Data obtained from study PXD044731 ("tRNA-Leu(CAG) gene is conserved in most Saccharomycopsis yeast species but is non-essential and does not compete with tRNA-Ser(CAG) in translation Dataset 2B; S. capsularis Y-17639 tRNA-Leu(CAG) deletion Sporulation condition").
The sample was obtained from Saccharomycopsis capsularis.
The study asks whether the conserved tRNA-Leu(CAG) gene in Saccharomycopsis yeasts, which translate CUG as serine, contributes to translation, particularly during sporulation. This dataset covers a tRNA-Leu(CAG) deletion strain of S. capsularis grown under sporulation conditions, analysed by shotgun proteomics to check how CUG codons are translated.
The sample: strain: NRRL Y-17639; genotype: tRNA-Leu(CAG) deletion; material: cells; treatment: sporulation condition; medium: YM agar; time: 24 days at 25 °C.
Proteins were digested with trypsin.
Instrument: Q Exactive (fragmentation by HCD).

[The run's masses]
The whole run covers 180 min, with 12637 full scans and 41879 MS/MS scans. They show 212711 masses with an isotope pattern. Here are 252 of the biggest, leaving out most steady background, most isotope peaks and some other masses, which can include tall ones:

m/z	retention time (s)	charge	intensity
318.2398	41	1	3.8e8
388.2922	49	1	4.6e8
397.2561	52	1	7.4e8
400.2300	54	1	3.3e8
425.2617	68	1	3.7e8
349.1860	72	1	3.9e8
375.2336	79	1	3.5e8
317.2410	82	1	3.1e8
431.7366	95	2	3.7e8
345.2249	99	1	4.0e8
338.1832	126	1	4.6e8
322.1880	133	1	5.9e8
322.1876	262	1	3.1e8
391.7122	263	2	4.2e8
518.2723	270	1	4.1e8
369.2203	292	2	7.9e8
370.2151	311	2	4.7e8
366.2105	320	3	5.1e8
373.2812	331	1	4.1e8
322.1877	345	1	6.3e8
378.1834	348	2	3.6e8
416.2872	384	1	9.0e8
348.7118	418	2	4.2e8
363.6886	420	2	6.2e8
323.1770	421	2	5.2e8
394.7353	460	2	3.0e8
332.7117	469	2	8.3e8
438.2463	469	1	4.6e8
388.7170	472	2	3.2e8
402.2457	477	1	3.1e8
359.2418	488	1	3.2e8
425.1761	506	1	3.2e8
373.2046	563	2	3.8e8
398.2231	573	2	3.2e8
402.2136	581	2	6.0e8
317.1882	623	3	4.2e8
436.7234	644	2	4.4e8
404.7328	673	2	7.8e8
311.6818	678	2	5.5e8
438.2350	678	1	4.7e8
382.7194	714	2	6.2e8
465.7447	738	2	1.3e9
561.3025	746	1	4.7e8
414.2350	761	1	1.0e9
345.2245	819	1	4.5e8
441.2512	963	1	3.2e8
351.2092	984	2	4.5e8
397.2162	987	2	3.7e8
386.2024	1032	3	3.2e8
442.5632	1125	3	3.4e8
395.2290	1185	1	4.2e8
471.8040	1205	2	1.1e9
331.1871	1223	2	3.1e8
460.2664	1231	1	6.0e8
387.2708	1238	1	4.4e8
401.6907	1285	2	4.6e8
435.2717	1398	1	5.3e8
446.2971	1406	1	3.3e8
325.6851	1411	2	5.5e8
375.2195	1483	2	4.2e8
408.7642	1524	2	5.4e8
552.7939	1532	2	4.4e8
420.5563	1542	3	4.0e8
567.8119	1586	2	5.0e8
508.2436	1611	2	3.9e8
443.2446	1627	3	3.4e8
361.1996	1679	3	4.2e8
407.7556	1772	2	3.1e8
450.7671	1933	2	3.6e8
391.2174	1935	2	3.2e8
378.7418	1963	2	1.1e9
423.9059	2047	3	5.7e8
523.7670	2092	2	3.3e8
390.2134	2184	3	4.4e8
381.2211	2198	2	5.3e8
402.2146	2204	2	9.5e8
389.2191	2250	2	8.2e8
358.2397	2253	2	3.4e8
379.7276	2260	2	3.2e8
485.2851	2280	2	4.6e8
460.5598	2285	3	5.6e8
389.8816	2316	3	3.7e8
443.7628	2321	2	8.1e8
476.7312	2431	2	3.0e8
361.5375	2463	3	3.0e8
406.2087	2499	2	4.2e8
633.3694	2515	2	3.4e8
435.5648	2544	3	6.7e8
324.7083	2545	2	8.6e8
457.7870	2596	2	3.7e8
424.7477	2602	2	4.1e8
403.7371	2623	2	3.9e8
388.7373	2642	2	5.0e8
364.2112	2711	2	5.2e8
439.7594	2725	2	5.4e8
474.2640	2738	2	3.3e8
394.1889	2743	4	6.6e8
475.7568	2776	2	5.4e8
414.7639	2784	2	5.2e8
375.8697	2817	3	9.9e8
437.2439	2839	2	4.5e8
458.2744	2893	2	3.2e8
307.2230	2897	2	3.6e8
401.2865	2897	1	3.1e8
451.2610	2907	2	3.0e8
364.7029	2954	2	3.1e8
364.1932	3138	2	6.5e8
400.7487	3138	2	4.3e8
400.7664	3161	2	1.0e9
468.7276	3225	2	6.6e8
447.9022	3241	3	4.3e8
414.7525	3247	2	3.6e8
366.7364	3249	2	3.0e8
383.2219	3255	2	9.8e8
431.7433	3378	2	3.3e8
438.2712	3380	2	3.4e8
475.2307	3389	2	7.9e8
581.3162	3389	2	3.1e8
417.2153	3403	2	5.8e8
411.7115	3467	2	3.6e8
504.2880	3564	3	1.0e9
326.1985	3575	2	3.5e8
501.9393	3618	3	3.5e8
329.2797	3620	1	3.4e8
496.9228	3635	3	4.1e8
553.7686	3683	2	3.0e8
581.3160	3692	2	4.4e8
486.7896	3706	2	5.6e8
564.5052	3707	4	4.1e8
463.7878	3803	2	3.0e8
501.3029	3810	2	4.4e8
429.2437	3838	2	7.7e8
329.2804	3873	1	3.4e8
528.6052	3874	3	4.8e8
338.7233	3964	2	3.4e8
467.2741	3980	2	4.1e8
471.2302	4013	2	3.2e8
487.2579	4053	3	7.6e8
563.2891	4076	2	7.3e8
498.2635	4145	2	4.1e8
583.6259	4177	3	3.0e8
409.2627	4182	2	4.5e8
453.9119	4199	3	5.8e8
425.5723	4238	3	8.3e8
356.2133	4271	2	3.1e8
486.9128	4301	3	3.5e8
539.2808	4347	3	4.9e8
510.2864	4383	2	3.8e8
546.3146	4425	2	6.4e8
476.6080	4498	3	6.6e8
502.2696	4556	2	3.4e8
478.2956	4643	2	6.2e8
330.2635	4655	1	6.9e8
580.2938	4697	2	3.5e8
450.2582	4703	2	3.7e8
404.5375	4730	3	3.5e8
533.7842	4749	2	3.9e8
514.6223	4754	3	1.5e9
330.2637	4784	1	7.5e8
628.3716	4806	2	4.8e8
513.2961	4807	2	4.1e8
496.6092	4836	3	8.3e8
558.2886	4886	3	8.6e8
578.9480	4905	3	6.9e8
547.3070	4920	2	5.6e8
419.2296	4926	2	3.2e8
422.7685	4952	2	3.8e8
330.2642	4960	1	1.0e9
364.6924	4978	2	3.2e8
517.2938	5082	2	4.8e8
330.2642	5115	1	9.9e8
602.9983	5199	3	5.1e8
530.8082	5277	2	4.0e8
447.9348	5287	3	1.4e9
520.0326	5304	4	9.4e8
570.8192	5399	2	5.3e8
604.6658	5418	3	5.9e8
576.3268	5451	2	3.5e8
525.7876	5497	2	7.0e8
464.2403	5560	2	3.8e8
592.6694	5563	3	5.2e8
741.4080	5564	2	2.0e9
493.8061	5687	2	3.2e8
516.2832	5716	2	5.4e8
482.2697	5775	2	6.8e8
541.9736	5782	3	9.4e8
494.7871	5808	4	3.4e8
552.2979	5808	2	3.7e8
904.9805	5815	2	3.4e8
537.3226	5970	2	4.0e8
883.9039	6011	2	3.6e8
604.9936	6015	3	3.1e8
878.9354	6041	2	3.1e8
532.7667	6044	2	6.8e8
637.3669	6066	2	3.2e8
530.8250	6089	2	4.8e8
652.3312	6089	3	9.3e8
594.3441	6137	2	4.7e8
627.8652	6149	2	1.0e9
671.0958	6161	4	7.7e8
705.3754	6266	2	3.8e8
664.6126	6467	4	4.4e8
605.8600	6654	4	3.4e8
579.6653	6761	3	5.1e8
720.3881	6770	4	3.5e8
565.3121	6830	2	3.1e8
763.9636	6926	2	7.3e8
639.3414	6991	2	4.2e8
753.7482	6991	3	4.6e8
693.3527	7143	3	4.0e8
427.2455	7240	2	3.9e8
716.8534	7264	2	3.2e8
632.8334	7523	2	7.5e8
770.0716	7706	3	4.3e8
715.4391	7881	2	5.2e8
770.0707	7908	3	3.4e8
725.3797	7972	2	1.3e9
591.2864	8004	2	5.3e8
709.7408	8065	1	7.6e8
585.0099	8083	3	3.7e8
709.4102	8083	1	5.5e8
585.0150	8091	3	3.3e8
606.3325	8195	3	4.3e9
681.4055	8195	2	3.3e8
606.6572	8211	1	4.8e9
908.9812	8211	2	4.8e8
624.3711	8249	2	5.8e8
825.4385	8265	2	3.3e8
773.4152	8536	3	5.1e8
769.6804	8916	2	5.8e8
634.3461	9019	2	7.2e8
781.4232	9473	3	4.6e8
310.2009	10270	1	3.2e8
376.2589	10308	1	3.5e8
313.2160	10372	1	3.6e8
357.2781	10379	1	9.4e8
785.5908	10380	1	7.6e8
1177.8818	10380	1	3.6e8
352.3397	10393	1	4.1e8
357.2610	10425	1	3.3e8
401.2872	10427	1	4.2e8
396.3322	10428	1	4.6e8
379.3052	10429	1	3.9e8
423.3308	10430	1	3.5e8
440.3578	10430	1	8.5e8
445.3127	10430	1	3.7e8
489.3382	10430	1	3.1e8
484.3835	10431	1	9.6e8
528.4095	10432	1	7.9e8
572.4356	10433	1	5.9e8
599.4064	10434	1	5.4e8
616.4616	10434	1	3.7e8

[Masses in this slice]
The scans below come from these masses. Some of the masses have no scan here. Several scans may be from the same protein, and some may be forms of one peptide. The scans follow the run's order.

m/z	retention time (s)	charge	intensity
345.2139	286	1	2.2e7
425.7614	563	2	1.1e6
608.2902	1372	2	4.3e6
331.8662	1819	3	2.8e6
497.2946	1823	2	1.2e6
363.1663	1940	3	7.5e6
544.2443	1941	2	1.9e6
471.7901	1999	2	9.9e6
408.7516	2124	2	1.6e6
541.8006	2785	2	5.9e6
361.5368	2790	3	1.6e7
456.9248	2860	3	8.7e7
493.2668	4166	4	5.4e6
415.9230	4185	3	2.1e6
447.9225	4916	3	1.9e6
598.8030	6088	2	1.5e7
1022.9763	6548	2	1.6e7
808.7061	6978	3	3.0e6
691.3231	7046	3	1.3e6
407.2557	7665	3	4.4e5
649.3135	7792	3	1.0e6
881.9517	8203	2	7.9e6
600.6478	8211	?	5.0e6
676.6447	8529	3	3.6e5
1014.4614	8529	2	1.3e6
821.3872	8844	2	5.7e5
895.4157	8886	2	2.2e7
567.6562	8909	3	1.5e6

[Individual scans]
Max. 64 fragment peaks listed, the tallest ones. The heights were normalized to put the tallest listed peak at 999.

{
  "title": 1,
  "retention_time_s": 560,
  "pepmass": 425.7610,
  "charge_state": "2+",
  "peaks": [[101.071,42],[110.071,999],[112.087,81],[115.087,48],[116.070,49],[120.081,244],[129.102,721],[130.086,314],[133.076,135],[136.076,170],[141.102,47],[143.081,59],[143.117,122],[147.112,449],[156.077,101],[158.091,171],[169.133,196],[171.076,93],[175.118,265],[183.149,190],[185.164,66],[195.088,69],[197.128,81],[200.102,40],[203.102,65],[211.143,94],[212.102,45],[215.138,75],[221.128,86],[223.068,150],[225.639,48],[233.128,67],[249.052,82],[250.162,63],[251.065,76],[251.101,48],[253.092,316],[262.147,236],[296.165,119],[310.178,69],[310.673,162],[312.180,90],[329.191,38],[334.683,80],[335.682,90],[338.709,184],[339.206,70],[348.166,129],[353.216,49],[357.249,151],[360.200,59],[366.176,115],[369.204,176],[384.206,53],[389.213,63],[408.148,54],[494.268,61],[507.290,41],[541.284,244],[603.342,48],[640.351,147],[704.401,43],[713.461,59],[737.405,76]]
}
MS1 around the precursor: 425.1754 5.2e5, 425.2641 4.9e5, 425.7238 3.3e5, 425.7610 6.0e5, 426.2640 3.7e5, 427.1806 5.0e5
Putative peptide: HDLKPIK, 0.98
Explained peaks: 110.07: immonium H, 129.10: y1-H2O, 130.09: y1-NH3, 147.11: y1, 253.09: b2, 296.17: b5++, 348.17: b3-H2O, 357.25: y3, 366.18: b3, 494.27: b4, 704.40: b6

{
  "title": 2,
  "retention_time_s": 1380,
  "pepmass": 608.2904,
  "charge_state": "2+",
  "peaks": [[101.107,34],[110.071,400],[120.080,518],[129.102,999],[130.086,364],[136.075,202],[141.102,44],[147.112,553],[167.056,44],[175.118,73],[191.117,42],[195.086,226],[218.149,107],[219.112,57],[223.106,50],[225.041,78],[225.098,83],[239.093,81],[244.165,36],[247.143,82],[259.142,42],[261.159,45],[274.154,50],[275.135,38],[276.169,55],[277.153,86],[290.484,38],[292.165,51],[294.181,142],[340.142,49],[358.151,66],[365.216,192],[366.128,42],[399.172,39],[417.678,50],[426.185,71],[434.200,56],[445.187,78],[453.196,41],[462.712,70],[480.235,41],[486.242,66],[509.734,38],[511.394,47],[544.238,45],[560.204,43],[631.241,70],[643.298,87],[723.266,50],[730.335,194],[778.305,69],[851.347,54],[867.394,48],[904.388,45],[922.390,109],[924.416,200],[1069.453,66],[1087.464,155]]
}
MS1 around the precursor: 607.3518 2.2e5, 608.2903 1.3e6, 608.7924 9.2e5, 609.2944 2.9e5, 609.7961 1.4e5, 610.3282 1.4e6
Putative peptide: KYGHSYDAFK, 0.99
Explained peaks: 101.11: a1, 110.07: immonium H, 120.08: immonium F, 129.10: y1-H2O, 130.09: y1-NH3, 136.08: immonium Y, 147.11: y1, 191.12: internal-AF-CO, 195.09: internal-GH, 219.11: internal-AF, 225.10: internal-HS, 274.15: b2-H2O, 275.14: b2-NH3, 276.17: y2-H2O, 277.15: y2-NH3, 292.17: b2, 294.18: y2, 358.15: internal-YGH, 365.22: y3, 366.13: internal-SYD, 417.68: b7-NH3++, 426.19: b7++, 434.20: y7++, 453.20: b8-NH3++, 462.71: y8++, 480.24: y4, 486.24: b4, 544.24: y9++, 643.30: y5, 730.34: y6, 867.39: y7, 904.39: b8-H2O, 922.39: b8, 924.42: y8, 1069.45: b9, 1087.46: y9

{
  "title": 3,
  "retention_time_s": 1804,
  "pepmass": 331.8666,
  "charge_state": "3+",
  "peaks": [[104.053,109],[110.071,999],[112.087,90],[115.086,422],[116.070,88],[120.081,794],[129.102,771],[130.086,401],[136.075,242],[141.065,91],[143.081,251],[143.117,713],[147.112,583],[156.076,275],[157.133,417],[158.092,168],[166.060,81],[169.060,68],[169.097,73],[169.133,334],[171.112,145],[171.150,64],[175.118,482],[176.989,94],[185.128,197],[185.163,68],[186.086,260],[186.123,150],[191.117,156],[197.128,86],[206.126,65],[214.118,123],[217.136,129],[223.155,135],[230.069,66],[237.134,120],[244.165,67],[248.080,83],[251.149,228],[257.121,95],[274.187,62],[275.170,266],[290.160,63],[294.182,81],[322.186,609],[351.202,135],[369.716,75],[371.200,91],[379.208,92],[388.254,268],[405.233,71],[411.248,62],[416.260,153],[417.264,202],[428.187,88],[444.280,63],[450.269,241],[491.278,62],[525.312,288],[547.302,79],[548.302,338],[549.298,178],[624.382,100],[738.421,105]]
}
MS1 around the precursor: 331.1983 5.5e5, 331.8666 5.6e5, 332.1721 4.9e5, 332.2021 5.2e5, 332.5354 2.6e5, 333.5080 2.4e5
Putative peptide: LAANVHLGAK, 0.99
Explained peaks: 110.07: immonium H, 129.10: y1-H2O, 130.09: y1-NH3, 147.11: y1, 157.13: a2, 185.13: b2, 257.12: internal-AAN, 275.17: y3, 369.72: y7++, 379.21: internal-HLGA, 388.25: y4, 405.23: y8++, 525.31: y5, 624.38: y6, 738.42: y7

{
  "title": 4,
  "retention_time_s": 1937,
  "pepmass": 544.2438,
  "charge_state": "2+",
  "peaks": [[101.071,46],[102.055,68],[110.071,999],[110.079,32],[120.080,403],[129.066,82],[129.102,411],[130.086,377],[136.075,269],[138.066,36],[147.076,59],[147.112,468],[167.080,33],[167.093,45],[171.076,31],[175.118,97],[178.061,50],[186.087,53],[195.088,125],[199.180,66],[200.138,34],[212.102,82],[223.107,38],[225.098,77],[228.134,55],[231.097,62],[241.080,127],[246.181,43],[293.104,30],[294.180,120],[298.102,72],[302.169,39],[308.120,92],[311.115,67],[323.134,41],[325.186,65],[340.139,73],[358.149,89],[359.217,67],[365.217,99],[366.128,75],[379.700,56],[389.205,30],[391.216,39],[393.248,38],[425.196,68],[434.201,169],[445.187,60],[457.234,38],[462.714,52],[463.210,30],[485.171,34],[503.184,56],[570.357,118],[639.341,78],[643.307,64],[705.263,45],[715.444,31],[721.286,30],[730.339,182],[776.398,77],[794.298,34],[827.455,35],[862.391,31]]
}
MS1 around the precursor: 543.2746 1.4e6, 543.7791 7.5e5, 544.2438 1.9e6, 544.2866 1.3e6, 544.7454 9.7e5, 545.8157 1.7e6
Compared with scan 2, this peptide measures about 128.09 Da lighter. Recurring here: scan 2's y1, y2, y3, y5, y6, y7++ and y8++. Moved by the same mass: scan 2's b4 to 358.15 (b3 here).
Putative peptide: YGHSYDAFK, 0.99
Explained peaks: 110.07: immonium H, 120.08: immonium F, 129.10: y1-H2O, 130.09: y1-NH3, 136.08: immonium Y, 147.11: y1, 167.09: internal-GH-CO, 195.09: internal-GH, 225.10: internal-HS, 294.18: y2, 340.14: b3-H2O, 358.15: b3, 365.22: y3, 366.13: internal-SYD, 425.20: y7-H2O++, 434.20: y7++, 445.19: b4, 462.71: y8++, 503.18: internal-HSYD, 643.31: y5, 705.26: b6-H2O, 730.34: y6

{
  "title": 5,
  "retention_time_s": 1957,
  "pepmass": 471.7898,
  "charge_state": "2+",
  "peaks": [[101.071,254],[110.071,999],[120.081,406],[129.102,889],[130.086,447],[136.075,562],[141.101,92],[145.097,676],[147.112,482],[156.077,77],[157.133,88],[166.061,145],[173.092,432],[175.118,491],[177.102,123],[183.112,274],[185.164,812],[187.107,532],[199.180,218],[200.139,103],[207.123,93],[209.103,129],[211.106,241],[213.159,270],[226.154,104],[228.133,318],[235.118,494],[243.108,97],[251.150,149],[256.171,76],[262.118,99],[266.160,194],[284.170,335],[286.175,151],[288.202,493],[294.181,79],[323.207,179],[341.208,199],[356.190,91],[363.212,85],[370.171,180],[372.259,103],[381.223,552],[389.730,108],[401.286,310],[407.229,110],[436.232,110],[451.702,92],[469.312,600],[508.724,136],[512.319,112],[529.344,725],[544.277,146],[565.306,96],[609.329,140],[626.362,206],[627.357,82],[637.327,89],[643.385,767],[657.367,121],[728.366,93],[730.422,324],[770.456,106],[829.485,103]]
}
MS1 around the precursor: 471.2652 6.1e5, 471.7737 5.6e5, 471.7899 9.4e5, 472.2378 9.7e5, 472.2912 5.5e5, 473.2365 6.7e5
Putative peptide: IVFNPPKK, 0.95
Explained peaks: 120.08: immonium F, 129.10: y1-H2O, 130.09: y1-NH3, 147.11: y1, 185.16: a2, 213.16: b2, 323.21: internal-PPK, 372.26: y3, 389.73: b7-H2O++, 469.31: y4, 730.42: y6, 829.49: y7

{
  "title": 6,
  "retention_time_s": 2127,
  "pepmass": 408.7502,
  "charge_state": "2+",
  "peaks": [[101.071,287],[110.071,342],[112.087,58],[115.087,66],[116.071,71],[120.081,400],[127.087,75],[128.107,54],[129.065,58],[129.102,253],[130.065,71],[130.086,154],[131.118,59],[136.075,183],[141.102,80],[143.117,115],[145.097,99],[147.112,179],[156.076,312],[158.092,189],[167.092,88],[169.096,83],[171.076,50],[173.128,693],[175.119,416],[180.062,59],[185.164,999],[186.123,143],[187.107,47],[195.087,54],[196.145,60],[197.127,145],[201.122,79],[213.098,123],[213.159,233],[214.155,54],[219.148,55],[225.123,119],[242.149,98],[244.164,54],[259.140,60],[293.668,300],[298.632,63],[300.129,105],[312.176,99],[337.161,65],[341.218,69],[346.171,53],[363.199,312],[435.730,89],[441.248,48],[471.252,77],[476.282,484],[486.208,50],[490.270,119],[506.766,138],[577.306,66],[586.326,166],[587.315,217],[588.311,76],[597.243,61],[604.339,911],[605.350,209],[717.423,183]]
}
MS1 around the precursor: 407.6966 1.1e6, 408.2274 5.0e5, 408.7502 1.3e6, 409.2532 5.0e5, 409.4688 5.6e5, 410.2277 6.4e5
Putative peptide: VLQLSTR, 0.98
Explained peaks: 101.07: immonium Q, 112.09: immonium R-NH3, 158.09: y1-NH3, 173.13: internal-LS-CO, 175.12: y1, 185.16: a2, 201.12: internal-LS, 213.16: b2, 214.16: internal-LQ-CO, 242.15: internal-LQ, 259.14: y2-NH3, 293.67: y5-H2O++, 341.22: b3, 346.17: y3-NH3, 363.20: y3, 476.28: y4, 586.33: y5-H2O, 587.32: y5-NH3, 604.34: y5, 717.42: y6

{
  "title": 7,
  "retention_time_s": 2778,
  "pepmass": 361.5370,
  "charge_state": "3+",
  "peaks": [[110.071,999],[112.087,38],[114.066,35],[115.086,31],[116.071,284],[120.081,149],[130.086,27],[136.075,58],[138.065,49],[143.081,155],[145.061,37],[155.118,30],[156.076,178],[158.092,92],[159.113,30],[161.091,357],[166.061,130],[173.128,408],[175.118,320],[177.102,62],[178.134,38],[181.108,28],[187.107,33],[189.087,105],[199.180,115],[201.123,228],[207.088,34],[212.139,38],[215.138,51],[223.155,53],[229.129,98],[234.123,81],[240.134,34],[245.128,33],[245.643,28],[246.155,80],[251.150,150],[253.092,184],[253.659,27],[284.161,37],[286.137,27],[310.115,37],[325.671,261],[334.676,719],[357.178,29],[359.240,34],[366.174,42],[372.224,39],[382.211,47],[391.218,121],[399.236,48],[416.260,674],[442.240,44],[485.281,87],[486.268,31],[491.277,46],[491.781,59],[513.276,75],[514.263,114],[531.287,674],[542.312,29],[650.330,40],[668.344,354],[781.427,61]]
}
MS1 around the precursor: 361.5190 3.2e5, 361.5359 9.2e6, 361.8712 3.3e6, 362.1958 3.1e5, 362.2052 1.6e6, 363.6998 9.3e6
Putative peptide: TSLIHDGLAR, 0.99
Explained peaks: 110.07: immonium H, 112.09: immonium R-NH3, 158.09: y1-NH3, 161.09: a2, 173.13: internal-SL-CO, 175.12: y1, 189.09: b2, 201.12: internal-SL, 223.16: internal-IH-CO, 229.13: y2-NH3, 246.16: y2, 251.15: internal-IH, 253.09: internal-HD, 284.16: b3-H2O, 286.14: internal-DGL, 310.12: internal-HDG, 325.67: y6-H2O++, 334.68: y6++, 357.18: internal-DGLA, 359.24: y3, 366.17: internal-IHD, 382.21: y7-H2O++, 391.22: y7++, 399.24: y4-NH3, 416.26: y4, 491.28: y9++, 513.28: y5-H2O, 514.26: y5-NH3, 531.29: y5, 650.33: y6-H2O, 668.34: y6, 781.43: y7

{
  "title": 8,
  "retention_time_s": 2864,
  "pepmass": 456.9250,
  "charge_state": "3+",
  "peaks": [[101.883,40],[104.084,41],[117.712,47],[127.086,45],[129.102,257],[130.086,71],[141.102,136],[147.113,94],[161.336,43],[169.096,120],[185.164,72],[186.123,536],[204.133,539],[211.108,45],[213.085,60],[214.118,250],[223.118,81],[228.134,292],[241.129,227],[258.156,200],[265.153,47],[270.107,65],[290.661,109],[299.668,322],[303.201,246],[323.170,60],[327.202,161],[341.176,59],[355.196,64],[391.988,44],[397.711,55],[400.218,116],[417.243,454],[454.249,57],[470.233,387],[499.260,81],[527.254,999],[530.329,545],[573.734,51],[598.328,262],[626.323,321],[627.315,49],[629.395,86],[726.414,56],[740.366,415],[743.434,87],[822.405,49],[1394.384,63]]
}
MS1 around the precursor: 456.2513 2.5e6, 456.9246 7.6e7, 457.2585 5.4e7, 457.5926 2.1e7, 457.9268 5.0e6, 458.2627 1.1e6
Putative peptide: TRPDGVNVINVGK, 0.99
Explained peaks: 129.10: y1-H2O, 130.09: y1-NH3, 147.11: y1, 186.12: y2-H2O, 204.13: y2, 213.09: internal-PD, 214.12: internal-VN, 228.13: internal-IN, 241.13: b2-NH3, 258.16: b2, 270.11: internal-PDG, 303.20: y3, 327.20: internal-NVI, 400.22: y4-NH3, 417.24: y4, 470.23: b4, 499.26: a5, 527.25: b5, 530.33: y5, 598.33: a6, 626.32: b6, 629.40: y6, 726.41: y7-NH3, 740.37: b7, 743.43: y7, 822.41: b8-NH3

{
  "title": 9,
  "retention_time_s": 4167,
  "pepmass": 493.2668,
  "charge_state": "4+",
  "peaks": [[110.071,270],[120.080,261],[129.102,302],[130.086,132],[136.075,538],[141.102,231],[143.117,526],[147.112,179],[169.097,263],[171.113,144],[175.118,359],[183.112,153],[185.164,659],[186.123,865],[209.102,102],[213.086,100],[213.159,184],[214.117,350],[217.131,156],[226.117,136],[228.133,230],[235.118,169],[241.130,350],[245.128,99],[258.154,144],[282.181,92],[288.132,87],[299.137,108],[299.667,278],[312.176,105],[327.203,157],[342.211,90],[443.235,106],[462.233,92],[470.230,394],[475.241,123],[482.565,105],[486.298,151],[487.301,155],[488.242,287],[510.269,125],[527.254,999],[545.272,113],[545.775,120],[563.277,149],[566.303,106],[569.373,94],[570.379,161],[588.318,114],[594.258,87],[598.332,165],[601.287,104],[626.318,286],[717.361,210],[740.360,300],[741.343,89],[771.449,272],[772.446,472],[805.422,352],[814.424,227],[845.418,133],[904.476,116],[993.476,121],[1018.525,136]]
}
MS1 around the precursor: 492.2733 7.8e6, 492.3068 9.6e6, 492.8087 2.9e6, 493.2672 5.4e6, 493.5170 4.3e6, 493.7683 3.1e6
Relative to scan 8, this peptide measures about 601.28 Da heavier. Recurring here: that scan's b2, b4, b5, b6, b7 and y1. Shifted by that mass: scan 8's y2 to 805.42 (y6 here), y3 to 904.48 (y7 here), y4 to 1018.53 (y8 here).
Putative peptide: TRPDGVNVINVGK[Carbamidomethyl]TWEK, 0.75
Explained peaks: 129.10: y1-H2O, 130.09: y1-NH3, 147.11: y1, 241.13: b2-NH3, 258.15: b2, 327.20: internal-NVI, 342.21: internal-VGK[Carbamidomethyl], 462.23: y3, 470.23: b4, 527.25: b5, 545.27: y4-H2O, 563.28: y4, 566.30: y9++, 626.32: b6, 740.36: b7, 805.42: y6, 904.48: y7, 1018.53: y8

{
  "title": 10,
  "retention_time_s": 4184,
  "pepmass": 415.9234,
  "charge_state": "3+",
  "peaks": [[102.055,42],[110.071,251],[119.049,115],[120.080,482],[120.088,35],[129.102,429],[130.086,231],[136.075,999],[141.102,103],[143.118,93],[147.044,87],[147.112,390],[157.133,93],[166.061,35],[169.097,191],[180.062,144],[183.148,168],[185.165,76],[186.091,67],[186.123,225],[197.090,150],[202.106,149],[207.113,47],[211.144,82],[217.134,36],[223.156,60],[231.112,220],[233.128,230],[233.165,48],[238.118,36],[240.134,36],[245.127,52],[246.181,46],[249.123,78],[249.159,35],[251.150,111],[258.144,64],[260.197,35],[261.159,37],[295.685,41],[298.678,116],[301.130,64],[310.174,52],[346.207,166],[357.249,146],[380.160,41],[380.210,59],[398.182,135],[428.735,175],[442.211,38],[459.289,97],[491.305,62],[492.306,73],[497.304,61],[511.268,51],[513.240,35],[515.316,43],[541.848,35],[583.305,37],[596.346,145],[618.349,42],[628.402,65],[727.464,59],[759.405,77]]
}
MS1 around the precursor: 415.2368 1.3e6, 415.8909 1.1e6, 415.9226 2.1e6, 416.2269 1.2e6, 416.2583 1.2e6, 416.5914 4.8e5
Putative peptide: YGIK[Carbamidomethyl]VLGTPIK, 0.70
Explained peaks: 129.10: y1-H2O, 130.09: y1-NH3, 136.08: immonium Y, 147.11: y1, 249.16: y5-H2O++, 260.20: y2, 357.25: y3, 497.30: y5-H2O, 515.32: y5, 541.85: y10++, 628.40: y6, 727.46: y7

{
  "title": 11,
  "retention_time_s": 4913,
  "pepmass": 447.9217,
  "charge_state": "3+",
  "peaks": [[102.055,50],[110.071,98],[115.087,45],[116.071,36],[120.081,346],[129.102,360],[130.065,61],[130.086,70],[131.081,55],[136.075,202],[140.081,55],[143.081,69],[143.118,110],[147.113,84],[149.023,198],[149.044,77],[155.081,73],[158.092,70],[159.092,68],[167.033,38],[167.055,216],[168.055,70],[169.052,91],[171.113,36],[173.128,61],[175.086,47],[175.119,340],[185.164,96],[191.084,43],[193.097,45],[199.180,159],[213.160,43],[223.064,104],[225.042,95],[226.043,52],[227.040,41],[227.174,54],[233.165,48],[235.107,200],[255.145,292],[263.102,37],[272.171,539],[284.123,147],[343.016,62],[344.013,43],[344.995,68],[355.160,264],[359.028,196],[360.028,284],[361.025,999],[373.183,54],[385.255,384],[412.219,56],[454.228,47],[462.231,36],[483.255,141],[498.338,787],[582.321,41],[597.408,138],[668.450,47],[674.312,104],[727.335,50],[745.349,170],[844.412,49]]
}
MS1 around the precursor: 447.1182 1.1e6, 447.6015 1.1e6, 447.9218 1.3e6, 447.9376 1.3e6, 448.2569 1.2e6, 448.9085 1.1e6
Putative peptide: DFKPGEAVIIPR, 0.99
Explained peaks: 102.06: immonium E, 120.08: immonium F, 158.09: y1-NH3, 175.12: y1, 235.11: a2, 255.15: y2-NH3, 263.10: b2, 272.17: y2, 284.12: internal-PGE, 355.16: internal-PGEA, 385.26: y3, 412.22: internal-KPGE, 454.23: internal-PGEAV, 498.34: y4, 597.41: y5, 668.45: y6, 674.31: b6, 727.34: b7-H2O, 745.35: b7, 844.41: b8

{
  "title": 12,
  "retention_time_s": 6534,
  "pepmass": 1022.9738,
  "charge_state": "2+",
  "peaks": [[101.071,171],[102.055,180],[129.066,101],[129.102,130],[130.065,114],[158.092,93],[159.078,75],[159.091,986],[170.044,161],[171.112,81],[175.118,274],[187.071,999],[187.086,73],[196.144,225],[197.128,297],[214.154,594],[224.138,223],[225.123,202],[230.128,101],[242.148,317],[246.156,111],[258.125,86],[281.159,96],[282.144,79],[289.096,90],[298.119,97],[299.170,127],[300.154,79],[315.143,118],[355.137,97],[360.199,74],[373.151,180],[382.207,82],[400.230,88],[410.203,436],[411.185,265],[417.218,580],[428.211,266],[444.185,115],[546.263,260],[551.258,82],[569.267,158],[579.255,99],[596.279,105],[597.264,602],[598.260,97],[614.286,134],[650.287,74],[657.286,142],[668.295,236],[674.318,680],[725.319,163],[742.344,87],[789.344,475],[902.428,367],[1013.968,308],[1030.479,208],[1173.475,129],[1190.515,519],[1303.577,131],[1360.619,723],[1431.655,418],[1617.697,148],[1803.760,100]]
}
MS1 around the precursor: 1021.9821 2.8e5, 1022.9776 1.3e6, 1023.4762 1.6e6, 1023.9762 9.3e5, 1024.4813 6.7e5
Putative peptide: QLGEWAGLC[Carbamidomethyl]QLDQEGNAR, 0.99
Explained peaks: 101.07: a1, 102.06: immonium E, 129.07: internal-AG, 158.09: y1-NH3, 159.09: immonium W, 171.11: internal-LG, 175.12: y1, 187.07: internal-GE, 214.15: a2, 224.14: b2-H2O, 225.12: b2-NH3, 242.15: b2, 246.16: y2, 281.16: b3-H2O, 282.14: b3-NH3, 289.10: internal-C[Carbamidomethyl]Q, 299.17: b3, 300.15: internal-LGE, 315.14: internal-WAG, 355.14: internal-GEW-H2O, 360.20: y3, 373.15: internal-GEW, 410.20: b4-H2O, 411.19: b4-NH3, 417.22: y4, 428.21: b4, 444.19: internal-GEWA, 546.26: y5, 596.28: b5-H2O, 597.26: b5-NH3, 614.29: b5, 657.29: y6-NH3, 668.30: b6-NH3, 674.32: y6, 725.32: b7-NH3, 742.34: b7, 789.34: y7, 902.43: y8, 1013.97: parent-H2O++, 1030.48: y9, 1190.52: y10, 1360.62: y12, 1431.66: y13

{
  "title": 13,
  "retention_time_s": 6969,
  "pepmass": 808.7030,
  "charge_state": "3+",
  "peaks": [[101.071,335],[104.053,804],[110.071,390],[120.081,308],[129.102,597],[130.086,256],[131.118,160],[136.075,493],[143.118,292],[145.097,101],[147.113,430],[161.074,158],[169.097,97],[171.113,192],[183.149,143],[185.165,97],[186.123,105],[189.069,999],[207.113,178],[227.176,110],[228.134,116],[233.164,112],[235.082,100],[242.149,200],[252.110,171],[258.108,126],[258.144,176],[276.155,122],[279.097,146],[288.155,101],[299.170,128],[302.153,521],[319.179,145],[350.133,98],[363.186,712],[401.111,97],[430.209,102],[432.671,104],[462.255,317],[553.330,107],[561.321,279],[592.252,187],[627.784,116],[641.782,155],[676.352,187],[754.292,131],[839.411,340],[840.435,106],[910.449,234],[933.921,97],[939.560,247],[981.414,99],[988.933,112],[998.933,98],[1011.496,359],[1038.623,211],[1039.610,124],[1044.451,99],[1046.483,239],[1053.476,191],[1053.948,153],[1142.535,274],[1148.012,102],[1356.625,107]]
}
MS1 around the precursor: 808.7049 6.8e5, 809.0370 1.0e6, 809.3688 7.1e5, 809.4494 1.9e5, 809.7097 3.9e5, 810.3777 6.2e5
Putative peptide: MGLQEC[Carbamidomethyl]VNHNVMTAYDVVSEK, 0.99
Explained peaks: 101.07: immonium Q, 104.05: immonium M, 110.07: immonium H, 129.10: y1-H2O, 130.09: y1-NH3, 136.08: immonium Y, 143.12: internal-GL-CO, 147.11: y1, 161.07: a2, 171.11: internal-GL, 189.07: b2, 242.15: internal-LQ, 252.11: internal-NH, 258.11: internal-QE, 258.14: y2-H2O, 276.16: y2, 279.10: internal-YD, 299.17: internal-GLQ, 302.15: b3, 350.13: internal-AYD, 363.19: y3, 430.21: b4, 462.26: y4, 561.32: y5, 592.25: b10++, 641.78: b11++, 676.35: y6, 839.41: y7, 910.45: y8, 1011.50: y9, 1142.54: y10

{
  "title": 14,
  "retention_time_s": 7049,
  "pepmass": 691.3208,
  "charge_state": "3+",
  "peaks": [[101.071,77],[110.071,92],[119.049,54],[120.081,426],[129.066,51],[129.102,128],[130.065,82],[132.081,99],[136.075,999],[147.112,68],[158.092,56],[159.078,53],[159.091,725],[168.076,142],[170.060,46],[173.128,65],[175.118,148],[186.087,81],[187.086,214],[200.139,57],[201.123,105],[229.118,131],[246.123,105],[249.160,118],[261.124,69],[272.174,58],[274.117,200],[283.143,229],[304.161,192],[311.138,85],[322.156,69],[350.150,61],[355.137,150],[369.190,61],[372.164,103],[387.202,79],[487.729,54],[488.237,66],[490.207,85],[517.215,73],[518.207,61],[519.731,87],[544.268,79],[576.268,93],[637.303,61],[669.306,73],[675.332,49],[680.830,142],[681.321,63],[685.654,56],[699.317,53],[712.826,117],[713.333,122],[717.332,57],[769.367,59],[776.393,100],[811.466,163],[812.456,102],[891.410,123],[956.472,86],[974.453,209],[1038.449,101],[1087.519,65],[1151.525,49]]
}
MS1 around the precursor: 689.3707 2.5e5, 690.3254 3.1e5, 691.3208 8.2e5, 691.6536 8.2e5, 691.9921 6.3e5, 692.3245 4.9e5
Putative peptide: QGWYLSWIM[Oxidation]DTNKEER, 0.99
Explained peaks: 101.07: a1, 136.08: immonium Y, 158.09: a2, 159.09: immonium W, 168.08: b2-H2O, 173.13: internal-LS-CO, 175.12: y1, 186.09: b2, 201.12: internal-LS, 246.12: internal-SW-CO, 261.12: internal-IM[Oxidation], 274.12: internal-SW, 304.16: y2, 322.16: internal-WY-CO, 350.15: internal-WY, 355.14: b3-NH3, 369.19: internal-LSW-H2O, 372.16: b3, 387.20: internal-LSW, 487.73: y8-CH4SO++, 517.22: b4-H2O, 518.21: b4-NH3, 519.73: y8++, 544.27: y4-NH3, 576.27: y9++, 669.31: y10++, 675.33: y5, 680.83: y11-CH4SO++, 685.65: parent-NH3+++, 712.83: y11++, 713.33: y11++ M+1, 717.33: b6-H2O, 769.37: y12++, 776.39: y6, 891.41: y7, 974.45: y8-CH4SO, 1038.45: y8, 1151.53: y9

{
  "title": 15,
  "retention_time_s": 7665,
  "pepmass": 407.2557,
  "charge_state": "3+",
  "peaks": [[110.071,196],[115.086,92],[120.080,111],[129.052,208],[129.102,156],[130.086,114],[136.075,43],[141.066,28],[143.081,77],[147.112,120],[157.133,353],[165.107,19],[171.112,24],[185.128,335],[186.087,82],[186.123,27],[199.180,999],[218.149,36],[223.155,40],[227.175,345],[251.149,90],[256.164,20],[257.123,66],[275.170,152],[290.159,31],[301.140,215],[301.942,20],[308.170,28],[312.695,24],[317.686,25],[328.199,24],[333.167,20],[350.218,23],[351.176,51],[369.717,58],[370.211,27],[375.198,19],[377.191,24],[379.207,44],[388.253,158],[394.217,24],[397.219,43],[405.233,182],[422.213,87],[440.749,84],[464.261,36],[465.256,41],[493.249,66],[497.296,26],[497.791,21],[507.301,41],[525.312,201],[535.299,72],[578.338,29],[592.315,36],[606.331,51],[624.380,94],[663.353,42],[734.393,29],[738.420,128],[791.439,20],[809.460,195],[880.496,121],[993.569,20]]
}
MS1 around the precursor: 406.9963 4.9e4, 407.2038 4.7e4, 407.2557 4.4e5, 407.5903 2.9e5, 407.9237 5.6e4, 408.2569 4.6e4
Against scan 3, this peptide measures about 226.17 Da heavier. Shared peaks include that scan's y1, y3, y4, y5, y6, y7, y7++ and y8++.
Putative peptide: LLLAANVHLGAK, 0.99
Explained peaks: 110.07: immonium H, 115.09: internal-AA-CO, 129.10: y1-H2O, 130.09: y1-NH3, 143.08: internal-AA, 147.11: y1, 157.13: internal-LA-CO, 171.11: internal-LG, 185.13: internal-LA, 186.09: internal-AN, 199.18: a2, 218.15: y2, 223.16: internal-HL-CO, 227.18: b2, 251.15: internal-HL, 256.16: internal-LAA, 257.12: internal-AAN, 275.17: y3, 308.17: internal-HLG, 312.70: y6++, 350.22: internal-VHL, 351.18: internal-NVH, 369.72: y7++, 379.21: internal-HLGA, 388.25: y4, 405.23: y8++, 422.21: internal-ANVH, 440.75: y9++, 464.26: internal-NVHL, 497.30: y10++, 525.31: y5, 624.38: y6, 738.42: y7, 809.46: y8, 880.50: y9

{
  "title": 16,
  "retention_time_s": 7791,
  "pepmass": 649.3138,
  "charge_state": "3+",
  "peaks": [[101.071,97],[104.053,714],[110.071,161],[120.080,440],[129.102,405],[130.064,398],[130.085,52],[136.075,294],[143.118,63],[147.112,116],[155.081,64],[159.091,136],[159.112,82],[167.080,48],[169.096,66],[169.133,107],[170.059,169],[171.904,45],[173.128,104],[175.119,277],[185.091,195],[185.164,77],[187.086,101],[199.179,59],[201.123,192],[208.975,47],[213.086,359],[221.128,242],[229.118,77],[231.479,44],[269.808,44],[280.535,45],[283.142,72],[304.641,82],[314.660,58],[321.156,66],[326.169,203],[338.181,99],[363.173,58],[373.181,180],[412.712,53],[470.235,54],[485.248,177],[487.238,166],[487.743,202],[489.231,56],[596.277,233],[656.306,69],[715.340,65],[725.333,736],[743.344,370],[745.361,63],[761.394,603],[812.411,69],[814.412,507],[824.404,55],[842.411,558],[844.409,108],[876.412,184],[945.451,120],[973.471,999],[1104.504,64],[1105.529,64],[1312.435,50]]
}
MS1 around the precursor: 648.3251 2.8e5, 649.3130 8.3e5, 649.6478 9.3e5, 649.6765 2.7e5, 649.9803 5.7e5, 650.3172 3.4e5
Putative peptide: RSEPWSVMPDLYFYR, 0.99
Explained peaks: 104.05: immonium M, 120.08: immonium F, 136.08: immonium Y, 159.09: immonium W, 175.12: y1, 185.09: internal-PD-CO, 201.12: internal-DL-CO, 213.09: internal-PD, 229.12: internal-DL, 321.16: y2-NH3, 326.17: internal-PDL, 338.18: y2, 363.17: b6-H2O++, 373.18: b3, 470.24: b4, 485.25: y3, 489.23: internal-PDLY, 656.31: b5, 725.33: b6-H2O, 743.34: b6, 761.39: y5, 814.41: a7, 824.40: b7-H2O, 842.41: b7, 876.41: y6, 1104.50: y8

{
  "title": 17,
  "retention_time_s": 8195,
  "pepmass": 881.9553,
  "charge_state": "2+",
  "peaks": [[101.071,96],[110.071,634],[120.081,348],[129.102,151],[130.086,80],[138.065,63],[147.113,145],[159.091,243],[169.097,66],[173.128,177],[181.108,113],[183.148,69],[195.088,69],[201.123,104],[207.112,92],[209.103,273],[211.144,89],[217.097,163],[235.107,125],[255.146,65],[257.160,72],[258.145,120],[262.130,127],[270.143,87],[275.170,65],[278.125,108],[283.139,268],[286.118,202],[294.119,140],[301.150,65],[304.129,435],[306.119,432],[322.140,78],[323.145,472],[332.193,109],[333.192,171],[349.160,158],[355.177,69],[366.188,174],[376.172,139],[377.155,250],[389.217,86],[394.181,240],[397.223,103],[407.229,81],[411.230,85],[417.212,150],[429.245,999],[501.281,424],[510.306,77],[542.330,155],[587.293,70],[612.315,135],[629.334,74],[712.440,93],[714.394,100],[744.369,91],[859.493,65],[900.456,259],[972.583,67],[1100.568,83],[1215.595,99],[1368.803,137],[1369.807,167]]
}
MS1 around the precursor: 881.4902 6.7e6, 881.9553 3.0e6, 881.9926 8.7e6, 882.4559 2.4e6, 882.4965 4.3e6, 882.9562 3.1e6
Putative peptide: FSSILDSIGVDQPAWK, 0.99
Explained peaks: 101.07: immonium Q, 120.08: immonium F, 129.10: y1-H2O, 130.09: y1-NH3, 147.11: y1, 159.09: immonium W, 207.11: a2, 217.10: b2-H2O, 235.11: b2, 258.15: internal-SIG, 304.13: b3-H2O, 322.14: b3, 333.19: y2, 355.18: internal-PAW, 417.21: b4-H2O, 501.28: y4, 612.32: y5-NH3, 629.33: y5, 744.37: y6, 900.46: y8, 1100.57: y10, 1215.60: y11

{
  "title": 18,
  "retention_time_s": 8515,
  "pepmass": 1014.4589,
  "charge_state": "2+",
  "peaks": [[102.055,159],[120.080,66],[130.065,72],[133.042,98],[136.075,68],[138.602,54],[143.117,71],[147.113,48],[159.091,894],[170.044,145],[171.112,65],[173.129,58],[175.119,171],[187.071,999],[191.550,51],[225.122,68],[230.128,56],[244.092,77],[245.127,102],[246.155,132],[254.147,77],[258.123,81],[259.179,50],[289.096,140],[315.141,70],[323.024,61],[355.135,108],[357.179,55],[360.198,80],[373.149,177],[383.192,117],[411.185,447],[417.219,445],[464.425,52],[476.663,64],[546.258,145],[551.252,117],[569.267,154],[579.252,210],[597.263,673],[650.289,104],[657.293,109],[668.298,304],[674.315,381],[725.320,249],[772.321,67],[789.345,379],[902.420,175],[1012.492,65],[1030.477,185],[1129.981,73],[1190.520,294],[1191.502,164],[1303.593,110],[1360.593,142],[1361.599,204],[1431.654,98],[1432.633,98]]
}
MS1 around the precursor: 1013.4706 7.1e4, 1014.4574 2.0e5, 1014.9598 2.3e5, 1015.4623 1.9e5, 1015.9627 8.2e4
Compared with scan 12, this peptide measures about 17.03 Da lighter. The peaks in common include scan 12's y5, y6, y7, y8, y9, y10, y12 and y13. Shifted by that mass: that scan's b2 to 225.12, b4 to 411.19, b5 to 597.26, b7 to 725.32.
Putative peptide: [Gln->pyro-Glu]-QLGEWAGLC[Carbamidomethyl]QLDQEGNAR, 0.99
Explained peaks: 102.06: immonium E, 133.04: immonium C(cam), 143.12: internal-LG-CO, 159.09: immonium W, 171.11: internal-LG, 175.12: y1, 187.07: internal-GE, 225.12: b2, 230.13: internal-WA-CO, 244.09: internal-DQ, 246.16: y2, 254.15: a3, 258.12: internal-WA, 289.10: internal-C[Carbamidomethyl]Q, 315.14: internal-WAG, 355.14: internal-GEW-H2O, 360.20: y3, 373.15: internal-GEW, 383.19: a4, 411.19: b4, 417.22: y4, 546.26: y5, 569.27: a5, 579.25: b5-H2O, 597.26: b5, 650.29: b6-H2O, 657.29: y6-NH3, 668.30: b6, 674.32: y6, 725.32: b7, 772.32: y7-NH3, 789.35: y7, 902.42: y8, 1012.49: y9-H2O, 1030.48: y9, 1190.52: y10, 1303.59: y11, 1360.59: y12, 1361.60: y12 M+1, 1431.65: y13

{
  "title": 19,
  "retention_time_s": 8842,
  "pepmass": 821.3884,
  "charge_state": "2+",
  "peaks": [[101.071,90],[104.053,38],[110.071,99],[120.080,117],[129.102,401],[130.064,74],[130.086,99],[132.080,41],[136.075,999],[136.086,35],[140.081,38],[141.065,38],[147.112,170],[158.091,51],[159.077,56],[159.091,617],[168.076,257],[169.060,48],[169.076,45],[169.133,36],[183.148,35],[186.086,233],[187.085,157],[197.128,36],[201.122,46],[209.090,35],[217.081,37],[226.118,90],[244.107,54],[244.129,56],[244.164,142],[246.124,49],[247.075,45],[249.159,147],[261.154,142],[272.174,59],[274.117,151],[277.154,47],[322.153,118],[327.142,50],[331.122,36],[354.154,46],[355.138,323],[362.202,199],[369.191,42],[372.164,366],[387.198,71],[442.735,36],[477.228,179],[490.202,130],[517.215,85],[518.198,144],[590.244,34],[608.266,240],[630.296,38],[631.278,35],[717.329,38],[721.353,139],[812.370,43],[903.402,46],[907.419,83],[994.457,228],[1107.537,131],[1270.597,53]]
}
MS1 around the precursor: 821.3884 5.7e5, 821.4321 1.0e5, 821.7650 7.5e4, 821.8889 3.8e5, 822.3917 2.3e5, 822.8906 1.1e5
Relative to scan 14, the neutral mass is about 430.18 Da lighter. The peaks in common include scan 14's b2 and b3. Shifted by that mass: that scan's y8 to 608.27 (y5 here), y9 to 721.35 (y6 here).
Putative peptide: QGWYLSWIMDTNK, 0.99
Explained peaks: 101.07: a1, 104.05: immonium M, 129.10: y1-H2O, 130.09: y1-NH3, 136.08: immonium Y, 147.11: y1, 158.09: a2, 159.09: immonium W, 168.08: b2-H2O, 169.06: b2-NH3, 186.09: b2, 201.12: internal-LS, 217.08: internal-DT, 244.11: internal-GW, 244.13: y2-NH3, 246.12: internal-SW-CO, 247.08: internal-MD, 249.16: internal-YL-CO, 261.15: y2, 274.12: internal-SW, 277.15: internal-YL, 331.12: internal-DTN, 354.15: b3-H2O, 355.14: b3-NH3, 362.20: y3, 369.19: internal-LSW-H2O, 372.16: b3, 387.20: internal-LSW, 477.23: y4, 517.22: b4-H2O, 518.20: b4-NH3, 608.27: y5, 630.30: b5-H2O, 631.28: b5-NH3, 717.33: b6-H2O, 721.35: y6, 812.37: parent-H2O++, 903.40: b7-H2O, 907.42: y7, 994.46: y8, 1107.54: y9, 1270.60: y10

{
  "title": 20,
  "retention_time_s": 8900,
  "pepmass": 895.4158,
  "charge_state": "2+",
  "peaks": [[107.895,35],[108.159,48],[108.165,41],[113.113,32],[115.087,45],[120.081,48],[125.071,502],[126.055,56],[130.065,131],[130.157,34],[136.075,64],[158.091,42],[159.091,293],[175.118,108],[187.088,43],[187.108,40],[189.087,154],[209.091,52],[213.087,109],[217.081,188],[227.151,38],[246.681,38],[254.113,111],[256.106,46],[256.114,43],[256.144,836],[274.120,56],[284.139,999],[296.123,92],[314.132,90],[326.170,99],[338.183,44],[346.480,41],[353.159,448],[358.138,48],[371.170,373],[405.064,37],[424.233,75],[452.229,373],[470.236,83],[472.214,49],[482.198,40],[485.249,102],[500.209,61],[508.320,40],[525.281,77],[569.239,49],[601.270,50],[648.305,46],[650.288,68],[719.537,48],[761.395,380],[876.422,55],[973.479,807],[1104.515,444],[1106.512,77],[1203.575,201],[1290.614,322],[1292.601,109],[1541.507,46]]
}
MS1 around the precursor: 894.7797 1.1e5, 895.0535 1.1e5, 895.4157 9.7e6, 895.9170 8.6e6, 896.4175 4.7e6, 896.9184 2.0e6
Against scan 16, this peptide measures about 156.10 Da lighter. The peaks in common include that scan's y1, y2, y3, y5, y6 and y8. Moved by the same mass: that scan's b3 to 217.08 (b2 here), b4 to 314.13 (b3 here), b5 to 500.21 (b4 here).
Putative peptide: SEPWSVMPDLYFYR, 0.99
Explained peaks: 120.08: immonium F, 136.08: immonium Y, 158.09: y1-NH3, 159.09: immonium W, 175.12: y1, 189.09: a2, 217.08: b2, 296.12: b3-H2O, 314.13: b3, 326.17: internal-PDL, 338.18: y2, 353.16: internal-PWS-H2O, 371.17: internal-PWS, 470.24: internal-PWSV, 472.21: a4, 482.20: b4-H2O, 485.25: y3, 500.21: b4, 569.24: b5-H2O, 648.31: y4, 761.40: y5, 876.42: y6, 973.48: y7, 1104.52: y8, 1203.58: y9, 1290.61: y10

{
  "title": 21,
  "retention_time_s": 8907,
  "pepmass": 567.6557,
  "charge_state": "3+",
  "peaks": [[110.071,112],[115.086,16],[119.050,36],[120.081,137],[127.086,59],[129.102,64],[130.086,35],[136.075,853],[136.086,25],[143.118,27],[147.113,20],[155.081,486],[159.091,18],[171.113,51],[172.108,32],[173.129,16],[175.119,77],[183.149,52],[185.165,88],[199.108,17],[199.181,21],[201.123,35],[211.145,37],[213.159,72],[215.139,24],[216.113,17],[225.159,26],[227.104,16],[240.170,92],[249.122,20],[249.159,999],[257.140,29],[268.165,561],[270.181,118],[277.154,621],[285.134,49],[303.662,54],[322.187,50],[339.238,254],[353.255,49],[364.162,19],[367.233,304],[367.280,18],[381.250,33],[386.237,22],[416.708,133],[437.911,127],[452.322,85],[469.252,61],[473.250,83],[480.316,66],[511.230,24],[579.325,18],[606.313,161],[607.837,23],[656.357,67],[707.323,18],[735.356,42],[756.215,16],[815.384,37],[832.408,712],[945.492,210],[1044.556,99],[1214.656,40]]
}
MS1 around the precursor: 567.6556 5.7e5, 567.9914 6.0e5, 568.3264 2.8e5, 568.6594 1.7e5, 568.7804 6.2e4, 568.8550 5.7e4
Putative peptide: YLLPGLVLPEHFFR, 0.99
Explained peaks: 110.07: immonium H, 120.08: immonium F, 127.09: internal-PG-CO, 136.08: immonium Y, 143.12: internal-GL-CO, 155.08: internal-PG, 171.11: internal-GL, 175.12: y1, 183.15: internal-LP-CO, 185.17: internal-LV-CO, 199.11: internal-PE-CO, 211.15: internal-LP, 213.16: internal-LV, 227.10: internal-PE, 249.16: a2, 257.14: internal-HF-CO, 268.17: internal-LPG, 270.18: internal-GLV, 277.15: b2, 285.13: internal-HF, 303.66: y4++, 322.19: y2, 364.16: internal-PEH, 367.23: internal-PGLV, 381.25: internal-LLPG, 416.71: y6++, 437.91: y11+++, 469.25: y3, 473.25: y7++, 480.32: internal-PGLVL, 511.23: internal-PEHF, 579.33: y9++, 606.31: y4, 607.84: y10++, 656.36: y11++, 735.36: y5, 815.38: y6-NH3, 832.41: y6, 945.49: y7, 1044.56: y8, 1214.66: y10

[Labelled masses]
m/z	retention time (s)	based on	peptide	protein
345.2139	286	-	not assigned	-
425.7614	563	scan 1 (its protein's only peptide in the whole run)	HDLKPIK	Cub1 protein (A0AAV5QSK2) (rests on one peptide)
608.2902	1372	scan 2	KYGHSYDAFK	Translation initiation factor eIF2 subunit alpha (A0AAV5QKV1)
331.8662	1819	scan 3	LAANVHLGAK	RPS0
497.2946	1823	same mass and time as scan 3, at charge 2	LAANVHLGAK	RPS0
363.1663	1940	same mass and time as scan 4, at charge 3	YGHSYDAFK	Translation initiation factor eIF2 subunit alpha (A0AAV5QKV1)
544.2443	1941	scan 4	YGHSYDAFK	Translation initiation factor eIF2 subunit alpha (A0AAV5QKV1)
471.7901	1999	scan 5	IVFNPPKK	quinol--cytochrome-c reductase (A0AAV5QGE0)
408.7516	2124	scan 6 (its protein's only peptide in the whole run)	VLQLSTR	Aminopeptidase (A0AAV5QK75) (rests on one peptide)
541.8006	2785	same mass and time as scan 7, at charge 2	TSLIHDGLAR	40S ribosomal protein S12 (A0AAV5QHS4)
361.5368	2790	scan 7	TSLIHDGLAR	40S ribosomal protein S12 (A0AAV5QHS4)
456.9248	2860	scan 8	TRPDGVNVINVGK	RPS0
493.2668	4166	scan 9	TRPDGVNVINVGK[Carbamidomethyl]TWEK (uncertain)	RPS0, if the peptide is right
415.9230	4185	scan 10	YGIK[Carbamidomethyl]VLGTPIK (uncertain)	Carbamoyl phosphate synthase arginine-specific large chain (A0AAV5QI21), if the peptide is right
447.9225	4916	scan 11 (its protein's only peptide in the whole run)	DFKPGEAVIIPR	Amidophosphoribosyltransferase (A0AAV5QRS5) (rests on one peptide)
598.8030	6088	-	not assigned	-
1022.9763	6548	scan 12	QLGEWAGLC[Carbamidomethyl]QLDQEGNAR	40S ribosomal protein S12 (A0AAV5QHS4)
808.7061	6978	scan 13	MGLQEC[Carbamidomethyl]VNHNVMTAYDVVSEK	Peptidase M24 domain-containing protein (A0AAV5QPR5)
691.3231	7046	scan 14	QGWYLSWIM[Oxidation]DTNKEER	Elongation factor 1 alpha-like protein (A0AAV5QNT6)
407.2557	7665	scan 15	LLLAANVHLGAK	RPS0
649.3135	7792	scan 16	RSEPWSVMPDLYFYR	RPS0
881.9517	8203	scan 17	FSSILDSIGVDQPAWK	Carbamoyl phosphate synthase arginine-specific large chain (A0AAV5QI21)
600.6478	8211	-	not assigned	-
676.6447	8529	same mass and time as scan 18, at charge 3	[Gln->pyro-Glu]-QLGEWAGLC[Carbamidomethyl]QLDQEGNAR	40S ribosomal protein S12 (A0AAV5QHS4)
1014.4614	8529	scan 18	[Gln->pyro-Glu]-QLGEWAGLC[Carbamidomethyl]QLDQEGNAR	40S ribosomal protein S12 (A0AAV5QHS4)
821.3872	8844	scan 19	QGWYLSWIMDTNK	Elongation factor 1 alpha-like protein (A0AAV5QNT6)
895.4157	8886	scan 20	SEPWSVMPDLYFYR	RPS0
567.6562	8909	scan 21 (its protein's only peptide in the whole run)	YLLPGLVLPEHFFR	non-specific serine/threonine protein kinase (A0AAV5QDR3) (rests on one peptide)

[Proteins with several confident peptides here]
- Scans 2 and 4: 2 peptides of Translation initiation factor eIF2 subunit alpha (DASC09_025790, A0AAV5QKV1, Saccharomycopsis crataegensis). These scans cover residues 137-146 of its 306 residues.
- Scans 3, 8, 15, 16 and 20: 5 peptides of Small ribosomal subunit protein uS2 (RPS0, A0AAV5QVG1, Saccharomycopsis crataegensis). These scans cover residues 16-27, 40-52 and 191-205 of its 267 residues. Scan 9 may belong here too.
- Scans 7, 12 and 18: 2 peptides of 40S ribosomal protein S12 (DASC09_016530, A0AAV5QHS4, Saccharomycopsis crataegensis). These scans cover residues 34-43 and 96-113 of its 143 residues.
- Scans 14 and 19: 2 peptides of Elongation factor 1 alpha-like protein (DASC09_038020, A0AAV5QNT6, Saccharomycopsis crataegensis). These scans cover residues 312-327 of its 690 residues.